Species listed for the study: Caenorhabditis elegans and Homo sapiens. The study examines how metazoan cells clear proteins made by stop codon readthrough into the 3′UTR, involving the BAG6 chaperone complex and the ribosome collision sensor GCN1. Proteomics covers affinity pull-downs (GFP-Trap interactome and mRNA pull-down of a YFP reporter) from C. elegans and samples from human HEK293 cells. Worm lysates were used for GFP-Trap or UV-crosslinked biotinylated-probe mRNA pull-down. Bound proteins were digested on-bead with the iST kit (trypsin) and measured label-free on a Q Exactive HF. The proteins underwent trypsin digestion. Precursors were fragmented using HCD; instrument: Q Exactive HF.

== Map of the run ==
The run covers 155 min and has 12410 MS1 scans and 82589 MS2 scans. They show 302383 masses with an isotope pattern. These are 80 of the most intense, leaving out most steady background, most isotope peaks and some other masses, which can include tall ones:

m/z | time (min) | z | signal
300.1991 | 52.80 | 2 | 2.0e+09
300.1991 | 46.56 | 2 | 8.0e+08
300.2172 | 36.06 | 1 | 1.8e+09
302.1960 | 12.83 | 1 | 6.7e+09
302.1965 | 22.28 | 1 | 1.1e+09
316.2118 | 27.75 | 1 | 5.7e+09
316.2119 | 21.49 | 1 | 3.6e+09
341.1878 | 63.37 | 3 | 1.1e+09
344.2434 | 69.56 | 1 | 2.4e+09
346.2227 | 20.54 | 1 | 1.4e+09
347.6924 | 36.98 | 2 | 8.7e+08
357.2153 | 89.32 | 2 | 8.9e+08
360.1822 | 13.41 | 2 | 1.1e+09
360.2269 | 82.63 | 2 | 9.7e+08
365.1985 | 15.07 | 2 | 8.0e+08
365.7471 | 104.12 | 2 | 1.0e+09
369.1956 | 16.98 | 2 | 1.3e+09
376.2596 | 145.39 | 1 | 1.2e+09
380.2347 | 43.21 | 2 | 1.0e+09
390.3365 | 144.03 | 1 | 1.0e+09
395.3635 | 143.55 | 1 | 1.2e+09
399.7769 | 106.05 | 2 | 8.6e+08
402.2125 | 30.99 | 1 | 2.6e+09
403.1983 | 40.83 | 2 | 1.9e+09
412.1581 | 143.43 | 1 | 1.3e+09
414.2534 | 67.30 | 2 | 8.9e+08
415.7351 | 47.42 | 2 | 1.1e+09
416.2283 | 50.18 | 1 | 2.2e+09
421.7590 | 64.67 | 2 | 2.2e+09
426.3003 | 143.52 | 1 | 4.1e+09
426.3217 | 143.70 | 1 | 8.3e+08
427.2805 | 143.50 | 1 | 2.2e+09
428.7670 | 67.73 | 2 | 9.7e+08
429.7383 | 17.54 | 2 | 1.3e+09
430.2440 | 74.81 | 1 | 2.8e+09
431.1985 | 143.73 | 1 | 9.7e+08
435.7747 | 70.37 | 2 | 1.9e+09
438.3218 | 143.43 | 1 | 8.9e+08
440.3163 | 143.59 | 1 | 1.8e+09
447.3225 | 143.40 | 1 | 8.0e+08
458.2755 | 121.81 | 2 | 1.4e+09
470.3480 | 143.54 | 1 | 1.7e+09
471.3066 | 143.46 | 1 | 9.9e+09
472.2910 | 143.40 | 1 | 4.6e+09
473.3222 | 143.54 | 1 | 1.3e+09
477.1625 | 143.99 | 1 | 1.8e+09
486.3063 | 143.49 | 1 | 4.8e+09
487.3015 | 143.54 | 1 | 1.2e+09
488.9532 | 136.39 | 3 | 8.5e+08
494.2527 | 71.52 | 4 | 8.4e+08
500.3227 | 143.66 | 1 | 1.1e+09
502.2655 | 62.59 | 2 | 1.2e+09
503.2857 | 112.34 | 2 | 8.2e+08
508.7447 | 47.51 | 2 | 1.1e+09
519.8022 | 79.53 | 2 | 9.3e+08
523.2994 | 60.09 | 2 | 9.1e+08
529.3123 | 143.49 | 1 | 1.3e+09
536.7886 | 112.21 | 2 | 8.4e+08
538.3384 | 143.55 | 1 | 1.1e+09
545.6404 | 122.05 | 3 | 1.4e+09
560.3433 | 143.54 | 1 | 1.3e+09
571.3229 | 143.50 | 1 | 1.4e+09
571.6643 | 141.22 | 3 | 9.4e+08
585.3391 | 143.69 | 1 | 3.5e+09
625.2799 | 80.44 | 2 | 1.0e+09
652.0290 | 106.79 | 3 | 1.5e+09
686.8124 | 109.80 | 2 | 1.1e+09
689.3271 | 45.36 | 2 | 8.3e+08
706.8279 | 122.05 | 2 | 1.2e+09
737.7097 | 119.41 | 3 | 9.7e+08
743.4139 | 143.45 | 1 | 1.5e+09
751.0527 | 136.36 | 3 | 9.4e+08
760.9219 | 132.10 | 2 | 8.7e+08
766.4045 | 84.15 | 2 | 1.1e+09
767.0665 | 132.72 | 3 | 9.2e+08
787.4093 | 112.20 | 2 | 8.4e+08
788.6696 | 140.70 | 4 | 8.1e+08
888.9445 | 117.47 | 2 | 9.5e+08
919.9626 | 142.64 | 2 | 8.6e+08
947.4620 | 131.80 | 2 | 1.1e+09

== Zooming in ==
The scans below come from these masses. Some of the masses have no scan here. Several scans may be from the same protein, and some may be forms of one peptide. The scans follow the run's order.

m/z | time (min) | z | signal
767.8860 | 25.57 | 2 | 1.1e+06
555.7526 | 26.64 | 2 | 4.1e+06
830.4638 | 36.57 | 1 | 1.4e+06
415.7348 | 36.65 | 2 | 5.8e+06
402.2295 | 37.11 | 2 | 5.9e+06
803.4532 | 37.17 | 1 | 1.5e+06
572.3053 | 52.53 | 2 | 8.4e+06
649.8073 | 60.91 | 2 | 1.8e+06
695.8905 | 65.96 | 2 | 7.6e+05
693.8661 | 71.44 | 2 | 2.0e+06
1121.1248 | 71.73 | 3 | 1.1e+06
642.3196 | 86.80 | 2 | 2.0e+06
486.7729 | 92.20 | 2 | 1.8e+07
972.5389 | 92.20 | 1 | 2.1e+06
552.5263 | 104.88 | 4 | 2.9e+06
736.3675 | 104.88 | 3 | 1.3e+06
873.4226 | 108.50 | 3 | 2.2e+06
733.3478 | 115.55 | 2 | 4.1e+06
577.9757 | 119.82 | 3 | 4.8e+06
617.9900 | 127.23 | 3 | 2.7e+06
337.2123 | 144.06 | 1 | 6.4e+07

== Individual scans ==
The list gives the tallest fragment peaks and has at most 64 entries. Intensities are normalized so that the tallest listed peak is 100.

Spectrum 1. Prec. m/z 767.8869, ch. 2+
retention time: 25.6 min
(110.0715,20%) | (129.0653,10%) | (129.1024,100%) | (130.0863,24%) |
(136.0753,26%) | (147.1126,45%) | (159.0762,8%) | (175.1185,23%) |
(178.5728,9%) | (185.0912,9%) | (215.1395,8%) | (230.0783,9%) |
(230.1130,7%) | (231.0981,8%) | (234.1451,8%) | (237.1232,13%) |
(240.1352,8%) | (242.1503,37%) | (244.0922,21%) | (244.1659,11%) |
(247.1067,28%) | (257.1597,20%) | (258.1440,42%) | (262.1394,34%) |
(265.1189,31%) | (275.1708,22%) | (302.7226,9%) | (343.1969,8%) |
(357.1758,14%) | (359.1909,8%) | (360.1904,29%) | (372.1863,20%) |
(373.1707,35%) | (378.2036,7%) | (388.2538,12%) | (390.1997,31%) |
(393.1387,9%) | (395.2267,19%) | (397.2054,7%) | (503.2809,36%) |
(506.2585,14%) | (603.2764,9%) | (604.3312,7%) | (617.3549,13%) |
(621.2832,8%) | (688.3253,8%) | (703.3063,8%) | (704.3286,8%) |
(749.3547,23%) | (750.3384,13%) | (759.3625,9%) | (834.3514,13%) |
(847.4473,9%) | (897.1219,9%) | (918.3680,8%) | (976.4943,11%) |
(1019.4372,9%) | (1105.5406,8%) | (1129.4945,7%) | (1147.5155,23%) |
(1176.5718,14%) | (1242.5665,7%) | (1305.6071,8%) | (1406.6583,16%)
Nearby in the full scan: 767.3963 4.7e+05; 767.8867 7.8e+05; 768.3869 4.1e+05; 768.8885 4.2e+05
Peak assignments: y1 +K (147.1126); y2 +Q (275.1708); y3 +I (388.2538); y5 +TQ (617.3549); y7 +TE (847.4473); y8 +E (976.4943); y9 +E (1105.5406); y10 +A (1176.5718); y11 +E (1305.6071); y12 +T (1406.6583); b3 +KTE (359.1909); b9 (1019.4372); b10 +Q (1147.5155); y1-H2O (129.1024); y1-NH3 (130.0863); y2-H2O (257.1597); y2-NH3 (258.1440); b10-H2O (1129.4945); b11-H2O (1242.5665); precursor-NH3²⁺ (759.3625); int(TQI) (343.1969)
Possible peptides:
  KTEAEETETQIQK | 0.99

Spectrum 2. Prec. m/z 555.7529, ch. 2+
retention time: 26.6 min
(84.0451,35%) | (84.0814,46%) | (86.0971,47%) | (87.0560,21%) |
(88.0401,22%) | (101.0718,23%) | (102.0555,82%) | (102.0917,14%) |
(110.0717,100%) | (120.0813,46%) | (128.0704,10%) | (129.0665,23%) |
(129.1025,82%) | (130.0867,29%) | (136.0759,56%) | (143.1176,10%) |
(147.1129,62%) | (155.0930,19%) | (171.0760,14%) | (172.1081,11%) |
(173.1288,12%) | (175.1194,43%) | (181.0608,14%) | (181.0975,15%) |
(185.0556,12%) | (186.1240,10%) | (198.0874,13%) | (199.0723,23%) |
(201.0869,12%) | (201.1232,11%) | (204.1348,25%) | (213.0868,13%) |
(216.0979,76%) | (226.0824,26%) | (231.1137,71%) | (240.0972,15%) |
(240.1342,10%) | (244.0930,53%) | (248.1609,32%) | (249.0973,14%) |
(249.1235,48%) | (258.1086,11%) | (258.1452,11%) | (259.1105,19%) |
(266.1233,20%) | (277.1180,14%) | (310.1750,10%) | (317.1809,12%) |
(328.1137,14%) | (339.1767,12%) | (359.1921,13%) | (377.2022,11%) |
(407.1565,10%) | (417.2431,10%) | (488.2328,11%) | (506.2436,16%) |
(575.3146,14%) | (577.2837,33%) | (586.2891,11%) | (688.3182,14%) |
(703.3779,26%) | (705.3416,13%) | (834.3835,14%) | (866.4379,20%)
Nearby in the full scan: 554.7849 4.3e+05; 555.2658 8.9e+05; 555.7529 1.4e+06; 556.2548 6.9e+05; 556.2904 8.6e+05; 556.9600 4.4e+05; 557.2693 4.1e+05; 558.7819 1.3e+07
Peak assignments: y1 +K (147.1129); y2 +T (248.1609); y3 +E (377.2022); y4 +E (506.2436); y5 +A (577.2837); y6 +Q (705.3416); y7 +E (834.3835); b2 +EF (277.1180); y1-H2O (129.1025); y1-NH3 (130.0867); y3-H2O (359.1921); y4-H2O (488.2328); y6-NH3 (688.3182); b2-H2O (259.1105); a1 (102.0555); a2 (249.1235); immonium E-H2O (84.0451); immonium K-NH3 (84.0814); immonium Q (101.0718); immonium F (120.0813)
Possible peptides:
  EFEQAEETK | 0.99

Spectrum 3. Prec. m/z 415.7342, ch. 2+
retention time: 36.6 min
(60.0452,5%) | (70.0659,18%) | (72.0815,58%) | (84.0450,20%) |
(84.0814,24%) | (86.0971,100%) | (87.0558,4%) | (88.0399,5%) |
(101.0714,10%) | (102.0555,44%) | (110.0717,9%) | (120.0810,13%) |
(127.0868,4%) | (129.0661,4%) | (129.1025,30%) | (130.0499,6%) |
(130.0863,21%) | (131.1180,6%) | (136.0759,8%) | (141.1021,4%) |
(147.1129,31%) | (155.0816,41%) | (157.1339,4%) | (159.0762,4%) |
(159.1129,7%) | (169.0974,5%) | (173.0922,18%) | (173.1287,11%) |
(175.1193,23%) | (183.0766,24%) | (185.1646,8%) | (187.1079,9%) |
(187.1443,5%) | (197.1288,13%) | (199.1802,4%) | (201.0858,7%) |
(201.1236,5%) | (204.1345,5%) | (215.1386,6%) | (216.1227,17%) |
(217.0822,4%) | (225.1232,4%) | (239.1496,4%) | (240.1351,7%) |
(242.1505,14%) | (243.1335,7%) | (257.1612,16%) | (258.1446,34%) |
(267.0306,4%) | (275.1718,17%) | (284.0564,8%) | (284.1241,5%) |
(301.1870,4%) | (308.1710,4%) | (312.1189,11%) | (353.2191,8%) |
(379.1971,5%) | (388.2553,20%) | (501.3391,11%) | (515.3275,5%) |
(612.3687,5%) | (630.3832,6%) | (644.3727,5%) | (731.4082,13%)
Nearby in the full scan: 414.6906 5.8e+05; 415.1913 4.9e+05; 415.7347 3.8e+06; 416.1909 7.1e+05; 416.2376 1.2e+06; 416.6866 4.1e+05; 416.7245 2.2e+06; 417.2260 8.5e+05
Peak assignments: y1 +K (147.1129); y2 +Q (275.1718); y3 +L (388.2553); y4 +L (501.3391); y5 +E (630.3832); b2 +EA (201.0858); y1-H2O (129.1025); y1-NH3 (130.0863); y2-H2O (257.1612); y2-NH3 (258.1446); y5-H2O (612.3687); b2-H2O (183.0766); b3-H2O (312.1189); a1 (102.0555); a2 (173.0922); int(EL-CO) (215.1386); int(EL-H2O) (225.1232); int(LQ) (242.1505); int(EL) (243.1335); immonium E-H2O (84.0450); immonium K-NH3 (84.0814); immonium L/I (86.0971); immonium Q (101.0714)
Possible peptides:
  EAELLQK | 0.99

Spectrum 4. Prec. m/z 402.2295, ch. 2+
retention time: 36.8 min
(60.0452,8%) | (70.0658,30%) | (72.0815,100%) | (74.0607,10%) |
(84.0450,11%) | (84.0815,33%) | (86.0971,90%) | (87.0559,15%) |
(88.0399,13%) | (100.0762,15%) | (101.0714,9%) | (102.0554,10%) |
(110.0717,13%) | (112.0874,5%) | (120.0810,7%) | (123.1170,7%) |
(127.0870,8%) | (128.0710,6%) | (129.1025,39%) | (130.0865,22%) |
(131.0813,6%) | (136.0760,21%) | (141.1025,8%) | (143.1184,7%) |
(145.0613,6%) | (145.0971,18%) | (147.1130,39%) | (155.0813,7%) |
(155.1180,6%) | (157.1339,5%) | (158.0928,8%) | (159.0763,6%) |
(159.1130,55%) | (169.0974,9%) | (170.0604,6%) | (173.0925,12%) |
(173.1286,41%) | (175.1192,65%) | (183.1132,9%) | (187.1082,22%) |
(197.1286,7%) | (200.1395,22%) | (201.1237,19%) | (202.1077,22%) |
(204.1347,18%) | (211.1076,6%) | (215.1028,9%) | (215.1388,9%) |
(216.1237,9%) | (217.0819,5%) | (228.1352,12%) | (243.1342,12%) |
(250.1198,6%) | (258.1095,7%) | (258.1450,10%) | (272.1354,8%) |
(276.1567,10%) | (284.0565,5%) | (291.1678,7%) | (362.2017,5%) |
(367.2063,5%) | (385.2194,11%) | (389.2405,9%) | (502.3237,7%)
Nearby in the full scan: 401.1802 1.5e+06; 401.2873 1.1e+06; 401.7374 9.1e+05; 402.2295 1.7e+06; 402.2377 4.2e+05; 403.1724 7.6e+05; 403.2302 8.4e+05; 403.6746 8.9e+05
Peak assignments: y1 +K (147.1130); y2 +E (276.1567); y3 +L (389.2405); y4 +L (502.3237); b2 +AT (173.0925); y1-H2O (129.1025); y1-NH3 (130.0865); y2-H2O (258.1450); b2-H2O (155.0813); a2 (145.0971); immonium T (74.0607); immonium E-H2O (84.0450); immonium K-NH3 (84.0815); immonium L/I (86.0971); immonium E (102.0554)
Possible peptides:
  ATELLEK | 0.85

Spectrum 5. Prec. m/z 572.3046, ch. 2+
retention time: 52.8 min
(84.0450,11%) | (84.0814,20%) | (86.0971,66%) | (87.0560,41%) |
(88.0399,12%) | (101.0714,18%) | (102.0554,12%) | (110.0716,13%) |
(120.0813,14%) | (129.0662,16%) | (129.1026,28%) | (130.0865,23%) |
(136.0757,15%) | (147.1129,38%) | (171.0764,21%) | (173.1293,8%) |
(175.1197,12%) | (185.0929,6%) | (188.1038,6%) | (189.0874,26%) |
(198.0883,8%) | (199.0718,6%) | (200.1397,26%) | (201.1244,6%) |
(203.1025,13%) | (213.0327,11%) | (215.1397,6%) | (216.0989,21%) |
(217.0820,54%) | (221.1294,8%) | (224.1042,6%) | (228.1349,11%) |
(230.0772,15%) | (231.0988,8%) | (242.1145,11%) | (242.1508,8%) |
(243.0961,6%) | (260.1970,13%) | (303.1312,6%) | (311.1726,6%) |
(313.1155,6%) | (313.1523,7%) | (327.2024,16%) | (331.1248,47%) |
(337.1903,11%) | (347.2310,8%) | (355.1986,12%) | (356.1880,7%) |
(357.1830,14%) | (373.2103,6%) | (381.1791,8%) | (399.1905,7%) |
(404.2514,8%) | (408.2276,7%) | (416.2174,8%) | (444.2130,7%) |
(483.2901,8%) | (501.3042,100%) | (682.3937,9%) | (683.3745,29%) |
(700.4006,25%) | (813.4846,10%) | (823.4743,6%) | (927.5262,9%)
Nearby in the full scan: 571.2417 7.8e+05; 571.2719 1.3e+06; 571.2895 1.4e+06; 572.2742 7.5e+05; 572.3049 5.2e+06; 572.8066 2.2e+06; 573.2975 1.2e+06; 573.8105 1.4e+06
Peak assignments: y1 +K (147.1129); y2 +I (260.1970); y3 +S (347.2310); y4 +G (404.2514); y5 +P (501.3042); y7 +QA (700.4006); y8 +L (813.4846); y9 +N (927.5262); b2 +TD (217.0820); b3 +N (331.1248); b4 +L (444.2130); y1-H2O (129.1026); y1-NH3 (130.0865); y5-H2O (483.2901); y5-H2O²⁺ (242.1508); y7-H2O (682.3937); y7-NH3 (683.3745); b2-H2O (199.0718); b3-H2O (313.1155); a2 (189.0874); a3 (303.1312); a4 (416.2174); int(SI-CO) (173.1293); int(NL-CO) (200.1397); int(SI) (201.1244); int(PGS-H2O) (224.1042); int(NL) (228.1349); int(DN) (230.0772); int(PGS) (242.1145); int(APGS) (313.1523); int(PGSI) (355.1986); immonium Q-NH3 (84.0450); immonium K-NH3 (84.0814); immonium L/I (86.0971); immonium N (87.0560); immonium D (88.0399); immonium Q (101.0714)
Possible peptides:
  TDNLQAPGSIK | 0.99

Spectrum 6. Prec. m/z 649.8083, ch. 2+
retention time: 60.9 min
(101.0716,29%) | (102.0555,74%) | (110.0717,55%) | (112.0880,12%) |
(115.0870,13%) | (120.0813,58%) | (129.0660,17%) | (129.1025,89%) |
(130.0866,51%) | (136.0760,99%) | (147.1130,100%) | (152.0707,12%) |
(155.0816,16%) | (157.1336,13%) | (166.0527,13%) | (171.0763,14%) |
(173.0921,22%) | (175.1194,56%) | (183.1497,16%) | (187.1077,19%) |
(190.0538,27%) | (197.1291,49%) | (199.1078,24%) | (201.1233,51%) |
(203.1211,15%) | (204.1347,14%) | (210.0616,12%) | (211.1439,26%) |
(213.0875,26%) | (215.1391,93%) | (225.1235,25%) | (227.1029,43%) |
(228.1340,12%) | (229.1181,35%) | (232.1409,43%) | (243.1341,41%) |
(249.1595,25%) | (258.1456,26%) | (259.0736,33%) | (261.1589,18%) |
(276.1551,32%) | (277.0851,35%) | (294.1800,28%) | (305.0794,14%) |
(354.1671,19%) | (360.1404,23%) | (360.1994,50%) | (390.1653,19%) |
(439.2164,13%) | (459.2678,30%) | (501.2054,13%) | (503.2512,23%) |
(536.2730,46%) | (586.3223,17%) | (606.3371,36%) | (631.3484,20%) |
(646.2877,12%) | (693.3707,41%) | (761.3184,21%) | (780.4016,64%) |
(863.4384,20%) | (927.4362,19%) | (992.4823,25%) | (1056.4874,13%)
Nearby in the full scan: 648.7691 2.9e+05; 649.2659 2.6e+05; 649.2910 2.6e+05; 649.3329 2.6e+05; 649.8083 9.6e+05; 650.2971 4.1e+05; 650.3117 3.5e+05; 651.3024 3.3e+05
Peak assignments: y1 +R (175.1194); y2 +G (232.1409); y3 +Q (360.1994); y4 +V (459.2678); y5 +F (606.3371); y6 +S (693.3707); y7 +S (780.4016); y8 +M[+15.9949] (927.4362); y9 +E (1056.4874); b2 +EI (243.1341); y8-CH4SO (863.4384); y9-CH4SO (992.4823); b2-H2O (225.1235); b3-H2O (354.1671); b4-H2O (501.2054); a1 (102.0555); a2 (215.1391); immonium Q (101.0716); immonium R-NH3 (112.0880); immonium F (120.0813)
Possible peptides:
  EIEM[+15.9949]SSFVQGR | 0.99

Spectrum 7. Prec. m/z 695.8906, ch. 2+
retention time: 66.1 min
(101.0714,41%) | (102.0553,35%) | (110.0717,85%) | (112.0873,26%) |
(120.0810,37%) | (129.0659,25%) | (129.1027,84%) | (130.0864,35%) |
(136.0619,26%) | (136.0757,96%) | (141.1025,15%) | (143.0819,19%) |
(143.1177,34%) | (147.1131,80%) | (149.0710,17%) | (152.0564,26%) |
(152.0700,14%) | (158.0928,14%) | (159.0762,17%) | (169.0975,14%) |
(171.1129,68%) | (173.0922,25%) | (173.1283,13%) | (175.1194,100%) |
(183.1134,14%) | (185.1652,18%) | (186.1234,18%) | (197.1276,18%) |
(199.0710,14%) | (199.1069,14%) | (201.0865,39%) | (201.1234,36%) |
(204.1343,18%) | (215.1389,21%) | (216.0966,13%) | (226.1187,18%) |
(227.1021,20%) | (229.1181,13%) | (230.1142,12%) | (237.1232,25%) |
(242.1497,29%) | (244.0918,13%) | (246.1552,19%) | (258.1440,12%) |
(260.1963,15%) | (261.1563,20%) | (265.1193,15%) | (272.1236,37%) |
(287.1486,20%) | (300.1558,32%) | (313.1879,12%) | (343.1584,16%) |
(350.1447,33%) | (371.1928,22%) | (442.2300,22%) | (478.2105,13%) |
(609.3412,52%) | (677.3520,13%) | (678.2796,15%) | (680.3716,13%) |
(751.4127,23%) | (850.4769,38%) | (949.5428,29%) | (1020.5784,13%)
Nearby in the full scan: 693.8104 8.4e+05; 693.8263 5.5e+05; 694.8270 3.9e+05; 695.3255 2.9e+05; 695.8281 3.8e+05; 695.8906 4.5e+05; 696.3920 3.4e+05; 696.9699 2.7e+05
Peak assignments: y1 +K (147.1131); y2 +I (260.1963); y5 +PHD (609.3412); y6 +A (680.3716); y7 +A (751.4127); y8 +V (850.4769); y9 +V (949.5428); y10 +A (1020.5784); b2 +VA (171.1129); b3 +E (300.1558); b4 +A (371.1928); b5 +A (442.2300); y1-H2O (129.1027); y1-NH3 (130.0864); a2 (143.1177); int(AAV) (242.1497); int(AEA) (272.1236); int(PHD) (350.1447); immonium E (102.0553); immonium H (110.0717)
Possible peptides:
  VAEAAVVAAPHDIK | 0.99

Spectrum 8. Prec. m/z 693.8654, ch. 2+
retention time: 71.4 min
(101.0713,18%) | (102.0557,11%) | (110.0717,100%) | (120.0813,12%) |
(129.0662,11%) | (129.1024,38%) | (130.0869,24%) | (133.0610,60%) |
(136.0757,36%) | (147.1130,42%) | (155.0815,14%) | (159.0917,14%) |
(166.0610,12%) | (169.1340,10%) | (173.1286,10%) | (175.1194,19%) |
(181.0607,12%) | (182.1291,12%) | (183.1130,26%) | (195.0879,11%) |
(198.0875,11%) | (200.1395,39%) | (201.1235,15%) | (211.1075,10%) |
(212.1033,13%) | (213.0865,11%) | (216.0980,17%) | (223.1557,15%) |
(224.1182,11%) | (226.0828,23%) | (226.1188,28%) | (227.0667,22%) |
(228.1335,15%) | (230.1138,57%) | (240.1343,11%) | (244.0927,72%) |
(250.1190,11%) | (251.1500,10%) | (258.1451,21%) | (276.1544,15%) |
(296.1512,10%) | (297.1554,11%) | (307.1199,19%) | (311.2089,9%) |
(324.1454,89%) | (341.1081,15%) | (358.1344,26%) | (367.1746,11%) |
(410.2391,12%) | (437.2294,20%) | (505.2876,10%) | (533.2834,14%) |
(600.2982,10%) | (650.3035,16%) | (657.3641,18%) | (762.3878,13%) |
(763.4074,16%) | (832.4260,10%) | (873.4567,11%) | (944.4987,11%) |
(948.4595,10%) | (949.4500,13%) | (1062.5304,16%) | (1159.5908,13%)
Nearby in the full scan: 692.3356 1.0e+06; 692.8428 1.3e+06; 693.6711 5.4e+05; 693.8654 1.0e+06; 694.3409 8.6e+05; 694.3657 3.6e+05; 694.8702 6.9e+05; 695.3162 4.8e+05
Peak assignments: y1 +K (147.1130); y2 +E (276.1544); y8 (873.4567); y8²⁺ (437.2294); y9 +A (944.4987); y11 +SQ (1159.5908); b2 +QV (228.1335); y1-H2O (129.1024); y1-NH3 (130.0869); y2-H2O (258.1451); b2-NH3 (211.1075); b3-H2O (297.1554); a1 (101.0713); a2 (200.1395); immonium E (102.0557)
Possible peptides:
  QVSQAAIDNAIEK | 0.90

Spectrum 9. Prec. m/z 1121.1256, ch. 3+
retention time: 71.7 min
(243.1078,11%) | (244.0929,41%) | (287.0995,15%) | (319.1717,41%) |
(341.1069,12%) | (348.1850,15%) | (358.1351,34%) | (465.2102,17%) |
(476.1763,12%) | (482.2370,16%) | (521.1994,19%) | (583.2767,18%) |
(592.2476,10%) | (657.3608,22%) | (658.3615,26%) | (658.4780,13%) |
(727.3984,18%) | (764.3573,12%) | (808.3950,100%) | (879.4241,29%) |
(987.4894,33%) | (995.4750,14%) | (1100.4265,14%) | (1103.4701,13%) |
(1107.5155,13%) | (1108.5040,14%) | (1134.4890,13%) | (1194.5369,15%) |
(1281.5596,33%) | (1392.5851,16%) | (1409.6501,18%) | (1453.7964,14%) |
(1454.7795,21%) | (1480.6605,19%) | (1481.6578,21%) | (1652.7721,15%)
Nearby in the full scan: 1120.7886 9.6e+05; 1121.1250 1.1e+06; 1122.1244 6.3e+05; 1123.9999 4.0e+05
Peak assignments: none
Possible peptides: unassigned

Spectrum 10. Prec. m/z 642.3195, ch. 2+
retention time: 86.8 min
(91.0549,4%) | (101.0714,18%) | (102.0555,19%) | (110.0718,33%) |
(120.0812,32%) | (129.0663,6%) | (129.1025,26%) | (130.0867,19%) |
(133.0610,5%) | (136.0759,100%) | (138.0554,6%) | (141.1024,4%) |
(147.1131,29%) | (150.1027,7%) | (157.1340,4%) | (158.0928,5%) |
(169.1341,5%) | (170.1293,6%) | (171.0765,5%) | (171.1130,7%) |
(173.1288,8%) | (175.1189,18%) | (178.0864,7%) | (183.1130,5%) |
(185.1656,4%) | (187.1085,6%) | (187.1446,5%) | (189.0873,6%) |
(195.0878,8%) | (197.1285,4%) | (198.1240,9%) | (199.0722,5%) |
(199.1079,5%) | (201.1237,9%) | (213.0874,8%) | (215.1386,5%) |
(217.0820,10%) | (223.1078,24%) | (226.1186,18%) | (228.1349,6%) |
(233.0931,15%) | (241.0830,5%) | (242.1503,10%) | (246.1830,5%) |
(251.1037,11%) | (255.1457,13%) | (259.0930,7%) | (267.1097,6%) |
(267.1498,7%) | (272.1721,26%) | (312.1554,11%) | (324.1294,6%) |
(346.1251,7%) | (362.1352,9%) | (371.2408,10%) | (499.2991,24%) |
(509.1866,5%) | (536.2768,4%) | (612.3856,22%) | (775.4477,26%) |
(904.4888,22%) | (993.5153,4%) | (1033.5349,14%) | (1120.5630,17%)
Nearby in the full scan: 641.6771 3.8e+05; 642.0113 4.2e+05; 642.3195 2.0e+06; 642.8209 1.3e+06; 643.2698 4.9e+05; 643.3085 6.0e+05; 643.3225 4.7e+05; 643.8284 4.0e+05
Peak assignments: y1 +R (175.1189); y2 +P (272.1721); y3 +V (371.2408); y4 +Q (499.2991); y5 +I (612.3856); y6 +Y (775.4477); y7 +E (904.4888); y8 +E (1033.5349); y9 +S (1120.5630); b2 +YS (251.1037); b4 +EE (509.1866); y1-NH3 (158.0928); y2-NH3 (255.1457); b2-H2O (233.0931); b3-H2O (362.1352); a2 (223.1078); int(VP-CO) (169.1341); int(SE-CO) (189.0873); int(VP) (197.1285); int(SE-H2O) (199.0722); int(SE) (217.0820); int(QV) (228.1349); int(EE-H2O) (241.0830); int(IQ) (242.1503); int(EE) (259.0930); int(SEE) (346.1251); immonium Q (101.0714); immonium E (102.0555); immonium Y (136.0759)
Possible peptides:
  YSEEYIQVPR | 0.99

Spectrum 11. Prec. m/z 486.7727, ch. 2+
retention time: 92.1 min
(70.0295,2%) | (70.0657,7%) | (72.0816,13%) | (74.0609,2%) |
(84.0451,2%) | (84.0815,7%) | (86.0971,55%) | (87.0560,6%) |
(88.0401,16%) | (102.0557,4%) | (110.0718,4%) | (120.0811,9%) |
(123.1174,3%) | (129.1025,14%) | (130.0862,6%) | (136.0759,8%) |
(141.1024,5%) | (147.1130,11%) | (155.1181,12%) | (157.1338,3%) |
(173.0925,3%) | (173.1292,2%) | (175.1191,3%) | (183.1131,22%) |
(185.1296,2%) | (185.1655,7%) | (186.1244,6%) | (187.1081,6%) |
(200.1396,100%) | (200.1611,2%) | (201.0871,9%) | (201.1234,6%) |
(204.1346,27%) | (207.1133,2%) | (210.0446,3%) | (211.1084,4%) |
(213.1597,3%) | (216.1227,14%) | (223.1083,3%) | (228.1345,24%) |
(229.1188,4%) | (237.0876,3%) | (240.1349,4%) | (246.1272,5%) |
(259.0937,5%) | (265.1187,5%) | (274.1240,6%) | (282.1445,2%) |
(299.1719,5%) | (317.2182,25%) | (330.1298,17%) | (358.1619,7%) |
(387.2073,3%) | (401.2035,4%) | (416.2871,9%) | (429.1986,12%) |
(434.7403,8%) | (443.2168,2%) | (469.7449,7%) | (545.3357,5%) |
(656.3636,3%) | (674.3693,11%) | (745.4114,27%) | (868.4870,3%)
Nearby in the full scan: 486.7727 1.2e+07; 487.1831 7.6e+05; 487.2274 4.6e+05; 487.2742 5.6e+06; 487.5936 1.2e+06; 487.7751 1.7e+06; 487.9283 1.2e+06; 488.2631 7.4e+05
Peak assignments: y1 +K (147.1130); y2 +G (204.1346); y3 +L (317.2182); y4 +V (416.2871); y5 +E (545.3357); y6 +E (674.3693); y7 +A (745.4114); b2 +NL (228.1345); b3 +A (299.1719); y1-H2O (129.1025); y1-NH3 (130.0862); y2-H2O (186.1244); y2-NH3 (187.1081); y6-H2O (656.3636); b2-NH3 (211.1084); b3-NH3 (282.1445); a1 (87.0560); a2 (200.1396); int(LA-CO) (157.1338); int(AE-CO) (173.0925); int(LA) (185.1296); int(VL-CO) (185.1655); int(AE) (201.0871); int(EV-CO) (201.1234); int(VL) (213.1597); int(EV) (229.1188); int(EE) (259.0937); int(AEE) (330.1298); int(EEV) (358.1619); int(AEEV) (429.1986); int(LAEE) (443.2168); immonium V (72.0816); immonium E-H2O (84.0451); immonium K-NH3 (84.0815); immonium L/I (86.0971); immonium E (102.0557)
Possible peptides:
  NLAEEVLGK | 0.99

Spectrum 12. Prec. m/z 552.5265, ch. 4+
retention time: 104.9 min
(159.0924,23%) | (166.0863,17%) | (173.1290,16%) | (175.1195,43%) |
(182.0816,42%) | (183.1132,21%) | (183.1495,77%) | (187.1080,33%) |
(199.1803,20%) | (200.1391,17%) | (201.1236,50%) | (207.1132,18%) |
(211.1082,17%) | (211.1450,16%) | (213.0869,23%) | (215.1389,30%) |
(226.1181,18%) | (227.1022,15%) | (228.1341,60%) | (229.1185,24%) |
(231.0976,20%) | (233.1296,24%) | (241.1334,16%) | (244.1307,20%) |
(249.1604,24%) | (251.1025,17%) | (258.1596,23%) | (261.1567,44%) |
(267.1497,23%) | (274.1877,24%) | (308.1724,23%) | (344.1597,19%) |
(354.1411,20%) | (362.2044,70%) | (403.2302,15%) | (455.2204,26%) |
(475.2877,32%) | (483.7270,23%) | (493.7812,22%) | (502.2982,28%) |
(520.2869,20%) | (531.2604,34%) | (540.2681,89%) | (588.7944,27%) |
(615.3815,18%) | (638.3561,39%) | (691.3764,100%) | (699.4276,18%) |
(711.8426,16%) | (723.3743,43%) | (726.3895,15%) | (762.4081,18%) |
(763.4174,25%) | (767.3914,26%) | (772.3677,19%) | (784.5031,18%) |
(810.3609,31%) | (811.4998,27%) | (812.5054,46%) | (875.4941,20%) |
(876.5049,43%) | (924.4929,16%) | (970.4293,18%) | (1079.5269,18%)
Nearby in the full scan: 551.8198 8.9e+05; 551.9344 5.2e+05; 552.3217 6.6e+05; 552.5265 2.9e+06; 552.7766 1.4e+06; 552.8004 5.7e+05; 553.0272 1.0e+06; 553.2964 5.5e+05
Peak assignments: y2 +NK (261.1567); y3 +T (362.2044); y4 +L (475.2877); y5 +Y (638.3561); y6 +E (767.3914); b3 +IGH (308.1724); b7 (726.3895); b10 +HTD (1079.5269); b10²⁺ (540.2681); b11²⁺ +P (588.7944); y2-NH3 (244.1307); b10-H2O²⁺ (531.2604); b13-H2O²⁺ (711.8426); int(HTD) (354.1411)
Possible peptides:
  IGHGTFLHTDPYTEYLTNK | 0.99

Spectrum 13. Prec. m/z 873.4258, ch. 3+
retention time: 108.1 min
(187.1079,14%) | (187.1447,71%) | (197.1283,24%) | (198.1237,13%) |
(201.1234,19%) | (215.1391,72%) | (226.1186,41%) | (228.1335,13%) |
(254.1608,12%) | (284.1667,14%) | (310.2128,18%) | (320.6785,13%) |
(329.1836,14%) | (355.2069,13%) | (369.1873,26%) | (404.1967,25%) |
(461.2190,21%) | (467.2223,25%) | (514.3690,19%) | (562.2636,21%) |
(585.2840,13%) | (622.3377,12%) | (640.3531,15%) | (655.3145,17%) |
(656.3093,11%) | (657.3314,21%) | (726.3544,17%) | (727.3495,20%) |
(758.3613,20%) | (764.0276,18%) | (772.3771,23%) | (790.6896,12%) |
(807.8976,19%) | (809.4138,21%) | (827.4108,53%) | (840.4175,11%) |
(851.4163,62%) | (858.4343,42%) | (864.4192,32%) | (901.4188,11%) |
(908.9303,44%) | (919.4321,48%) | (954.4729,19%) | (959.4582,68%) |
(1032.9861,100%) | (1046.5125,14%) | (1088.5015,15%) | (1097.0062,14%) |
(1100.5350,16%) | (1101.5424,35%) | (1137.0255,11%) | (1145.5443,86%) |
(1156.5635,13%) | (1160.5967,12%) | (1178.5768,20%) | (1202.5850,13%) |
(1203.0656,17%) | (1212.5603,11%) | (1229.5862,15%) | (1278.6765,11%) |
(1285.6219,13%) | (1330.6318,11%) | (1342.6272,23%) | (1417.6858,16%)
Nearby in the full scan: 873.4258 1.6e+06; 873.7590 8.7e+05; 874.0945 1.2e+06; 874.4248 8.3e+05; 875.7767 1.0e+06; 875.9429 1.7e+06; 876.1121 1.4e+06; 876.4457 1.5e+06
Peak assignments: y5 (640.3531); y5²⁺ (320.6785); y11²⁺ (657.3314); y13²⁺ +TE (772.3771); y14²⁺ +A (807.8976); y15²⁺ +S (851.4163); y16²⁺ +D (908.9303); y17²⁺ +T (959.4582); y18²⁺ +F (1032.9861); y19²⁺ +Q (1097.0062); y20²⁺ +P (1145.5443); y20³⁺ (764.0276); y21²⁺ +N (1202.5850); b2 +TL (215.1391); b3 +N (329.1836); y3-H2O (369.1873); y5-H2O (622.3377); y19-NH3²⁺ (1088.5015); y20-NH3²⁺ (1137.0255); b2-H2O (197.1283); b21-NH3²⁺ (1156.5635); a2 (187.1447); int(PQ-CO) (198.1237); int(TV) (201.1234); int(PQ) (226.1186); int(LN) (228.1335); int(PR) (254.1608)
Possible peptides:
  TLNPQFTDSATEATVIC[+57.0215]EPRPDR | 0.99

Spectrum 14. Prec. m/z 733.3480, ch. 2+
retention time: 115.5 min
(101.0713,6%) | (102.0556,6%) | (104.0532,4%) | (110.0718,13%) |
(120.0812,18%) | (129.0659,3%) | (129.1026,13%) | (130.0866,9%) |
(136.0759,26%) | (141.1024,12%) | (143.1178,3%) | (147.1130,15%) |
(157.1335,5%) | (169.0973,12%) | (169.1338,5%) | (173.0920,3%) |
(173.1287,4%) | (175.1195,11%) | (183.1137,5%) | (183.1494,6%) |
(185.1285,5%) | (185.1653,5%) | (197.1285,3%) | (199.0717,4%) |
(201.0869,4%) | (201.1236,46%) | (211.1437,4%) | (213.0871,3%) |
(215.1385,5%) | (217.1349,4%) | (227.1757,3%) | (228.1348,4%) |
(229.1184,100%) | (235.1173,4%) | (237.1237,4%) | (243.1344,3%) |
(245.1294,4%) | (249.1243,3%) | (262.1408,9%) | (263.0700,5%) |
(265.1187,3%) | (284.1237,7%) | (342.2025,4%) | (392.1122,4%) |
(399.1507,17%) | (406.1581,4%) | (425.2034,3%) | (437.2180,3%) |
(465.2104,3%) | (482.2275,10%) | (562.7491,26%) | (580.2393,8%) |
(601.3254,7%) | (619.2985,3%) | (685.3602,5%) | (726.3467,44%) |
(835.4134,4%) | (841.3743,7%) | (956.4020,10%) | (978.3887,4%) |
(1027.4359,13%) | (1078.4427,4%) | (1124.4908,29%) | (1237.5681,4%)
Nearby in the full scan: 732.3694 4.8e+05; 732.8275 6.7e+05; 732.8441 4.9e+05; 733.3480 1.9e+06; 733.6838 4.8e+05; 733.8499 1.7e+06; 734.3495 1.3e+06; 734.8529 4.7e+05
Peak assignments: y1 +K (147.1130); y2 +D (262.1408); y3 +Y (425.2034); y4 +G (482.2275); y6 +PF (726.3467); y7 +D (841.3743); y8 +D (956.4020); y9 +A (1027.4359); y10 +P (1124.4908); y10²⁺ (562.7491); y11 +L (1237.5681); b2 +VE (229.1184); b3 +L (342.2025); y1-H2O (129.1026); y1-NH3 (130.0866); a2 (201.1236); int(PA-CO) (141.1024); int(PA) (169.0973); int(LP-CO) (183.1494); int(LP) (211.1437); int(DP) (213.0871); int(EL-CO) (215.1385); int(PF-CO) (217.1349); int(EL) (243.1344); int(PF) (245.1294); int(PAD) (284.1237); int(PADD) (399.1507); int(PFGY) (465.2104); int(PFGYD) (580.2393); immonium E (102.0556); immonium F (120.0812); immonium Y (136.0759)
Possible peptides:
  VELPADDPFGYDK | 0.99

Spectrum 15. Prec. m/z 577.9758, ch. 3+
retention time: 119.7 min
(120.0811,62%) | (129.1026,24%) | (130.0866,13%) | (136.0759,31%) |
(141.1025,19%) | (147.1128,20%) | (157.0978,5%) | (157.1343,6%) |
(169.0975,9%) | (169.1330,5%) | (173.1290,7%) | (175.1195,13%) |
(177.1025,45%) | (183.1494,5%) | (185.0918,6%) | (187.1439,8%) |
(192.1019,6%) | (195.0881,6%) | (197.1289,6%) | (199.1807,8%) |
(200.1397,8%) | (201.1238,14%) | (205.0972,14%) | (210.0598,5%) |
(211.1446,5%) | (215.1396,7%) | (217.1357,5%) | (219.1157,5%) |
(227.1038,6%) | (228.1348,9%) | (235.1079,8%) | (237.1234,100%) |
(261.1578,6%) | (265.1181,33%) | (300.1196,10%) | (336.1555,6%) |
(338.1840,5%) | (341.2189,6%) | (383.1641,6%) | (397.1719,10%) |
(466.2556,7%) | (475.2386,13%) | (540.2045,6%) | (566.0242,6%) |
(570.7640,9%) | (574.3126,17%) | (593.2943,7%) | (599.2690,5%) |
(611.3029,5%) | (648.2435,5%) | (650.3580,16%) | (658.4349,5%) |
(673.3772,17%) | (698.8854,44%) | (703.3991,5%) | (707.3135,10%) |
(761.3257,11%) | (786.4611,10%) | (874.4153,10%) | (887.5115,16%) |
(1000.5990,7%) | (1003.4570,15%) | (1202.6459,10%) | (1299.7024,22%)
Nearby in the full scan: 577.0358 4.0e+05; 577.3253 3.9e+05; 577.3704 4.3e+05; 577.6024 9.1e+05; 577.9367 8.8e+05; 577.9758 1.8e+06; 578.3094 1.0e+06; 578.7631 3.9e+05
Peak assignments: y1 +R (175.1195); y2 +Y (338.1840); y3 +H (475.2386); y4 +V (574.3126); y5 +V (673.3772); y6 +L (786.4611); y7 +T (887.5115); y8 +L (1000.5990); y10 +SD (1202.6459); y11 +P (1299.7024); y11²⁺ (650.3580); y12²⁺ +P (698.8854); y12³⁺ (466.2556); b2 +TY (265.1181); b3 +A (336.1555); a2 (237.1234); int(AP-CO) (141.1025); int(PS-CO) (157.0978); int(AP) (169.0975); int(PS) (185.0918); int(LT-CO) (187.1439); int(LT-H2O) (197.1289); int(LT) (215.1396); int(YA) (235.1079); int(PSD) (300.1196); int(PPSD) (397.1719); int(PPSDLT) (611.3029); immonium Y (136.0759)
Possible peptides:
  TYAPPSDLTLVVHYR | 0.99

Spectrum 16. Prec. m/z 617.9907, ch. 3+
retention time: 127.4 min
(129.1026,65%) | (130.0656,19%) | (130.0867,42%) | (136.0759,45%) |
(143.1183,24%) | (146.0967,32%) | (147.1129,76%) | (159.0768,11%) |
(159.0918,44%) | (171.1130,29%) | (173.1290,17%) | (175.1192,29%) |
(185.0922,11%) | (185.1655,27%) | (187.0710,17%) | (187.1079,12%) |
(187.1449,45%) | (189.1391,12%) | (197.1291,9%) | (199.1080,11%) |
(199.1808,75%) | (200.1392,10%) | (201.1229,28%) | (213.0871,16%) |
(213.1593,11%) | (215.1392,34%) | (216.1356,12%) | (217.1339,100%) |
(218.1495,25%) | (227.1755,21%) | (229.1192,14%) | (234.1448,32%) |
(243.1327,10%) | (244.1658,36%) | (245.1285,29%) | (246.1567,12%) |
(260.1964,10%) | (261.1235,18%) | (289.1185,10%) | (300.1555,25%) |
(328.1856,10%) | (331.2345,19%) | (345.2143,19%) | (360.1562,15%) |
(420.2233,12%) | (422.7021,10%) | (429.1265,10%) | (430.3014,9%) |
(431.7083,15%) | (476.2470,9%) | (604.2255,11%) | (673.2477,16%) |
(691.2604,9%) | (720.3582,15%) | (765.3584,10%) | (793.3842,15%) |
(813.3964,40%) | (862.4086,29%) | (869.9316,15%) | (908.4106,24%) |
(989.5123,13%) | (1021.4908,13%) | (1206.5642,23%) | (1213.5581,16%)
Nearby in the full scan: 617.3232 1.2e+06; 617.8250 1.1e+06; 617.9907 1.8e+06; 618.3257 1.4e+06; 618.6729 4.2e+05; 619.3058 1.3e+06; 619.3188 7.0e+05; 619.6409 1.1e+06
Peak assignments: y1 +K (147.1129); y2 +S (234.1448); y3 +W (420.2233); y9 (1213.5581); y11²⁺ +LL (720.3582); y13²⁺ +GE (813.3964); y14²⁺ +L (869.9316); b2 +IL (227.1755); y1-H2O (129.1026); y1-NH3 (130.0867); y2-H2O (216.1356); a2 (199.1808); int(LGE) (300.1555); immonium Y (136.0759); immonium W (159.0918)
Possible peptides:
  ILGELLTERDYEWSK | 0.99

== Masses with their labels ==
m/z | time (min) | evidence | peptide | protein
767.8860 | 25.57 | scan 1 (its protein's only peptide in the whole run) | KTEAEETETQIQK | C16C10.2 (rests on one peptide)
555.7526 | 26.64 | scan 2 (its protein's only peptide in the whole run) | EFEQAEETK | luc-7l3 (rests on one peptide)
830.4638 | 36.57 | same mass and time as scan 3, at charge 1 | EAELLQK | lam-1
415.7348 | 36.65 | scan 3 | EAELLQK | lam-1
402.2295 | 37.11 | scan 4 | ATELLEK | lam-1
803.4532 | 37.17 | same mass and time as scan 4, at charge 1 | ATELLEK | lam-1
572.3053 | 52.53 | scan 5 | TDNLQAPGSIK | acn-1
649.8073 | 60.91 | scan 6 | EIEM[+15.9949]SSFVQGR | dap-3
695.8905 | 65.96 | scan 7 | VAEAAVVAAPHDIK | acs-19
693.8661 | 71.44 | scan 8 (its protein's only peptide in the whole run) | QVSQAAIDNAIEK | Endoplasmic reticulum-like protein (O44769) (rests on one peptide)
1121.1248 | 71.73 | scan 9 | unknown | -
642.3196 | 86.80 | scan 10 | YSEEYIQVPR | Endo/exonuclease/phosphatase domain-containing protein (O44527)
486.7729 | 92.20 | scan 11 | NLAEEVLGK | lam-1
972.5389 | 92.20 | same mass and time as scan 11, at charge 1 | NLAEEVLGK | lam-1
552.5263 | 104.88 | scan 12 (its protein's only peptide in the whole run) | IGHGTFLHTDPYTEYLTNK | adal-1 (rests on one peptide)
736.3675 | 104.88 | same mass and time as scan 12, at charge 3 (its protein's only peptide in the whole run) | IGHGTFLHTDPYTEYLTNK | adal-1 (rests on one peptide)
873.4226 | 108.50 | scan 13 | TLNPQFTDSATEATVIC[+57.0215]EPRPDR | Endo/exonuclease/phosphatase domain-containing protein (O44527)
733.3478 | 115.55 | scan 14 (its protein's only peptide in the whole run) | VELPADDPFGYDK | cnnm-1 (rests on one peptide)
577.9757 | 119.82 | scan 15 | TYAPPSDLTLVVHYR | dap-3
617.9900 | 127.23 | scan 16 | ILGELLTERDYEWSK | dap-3
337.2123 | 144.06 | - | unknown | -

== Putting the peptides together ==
- Scans 3, 4 and 11: 3 peptides of Laminin subunit beta-1 (lam-1, O44565). These scans cover residues 1530-1538, 1591-1597 and 1707-1713 of its 1790 residues.
- Scans 6, 15 and 16: 3 peptides of Small ribosomal subunit protein mS29 (dap-3, G5EFC8). These scans cover residues 137-147, 171-185 and 253-267 of its 375 residues.
- Scans 10 and 13: 2 peptides of Endo/exonuclease/phosphatase domain-containing protein (CELE_T08B6.4, O44527). These scans cover residues 82-104 and 221-230 of its 631 residues.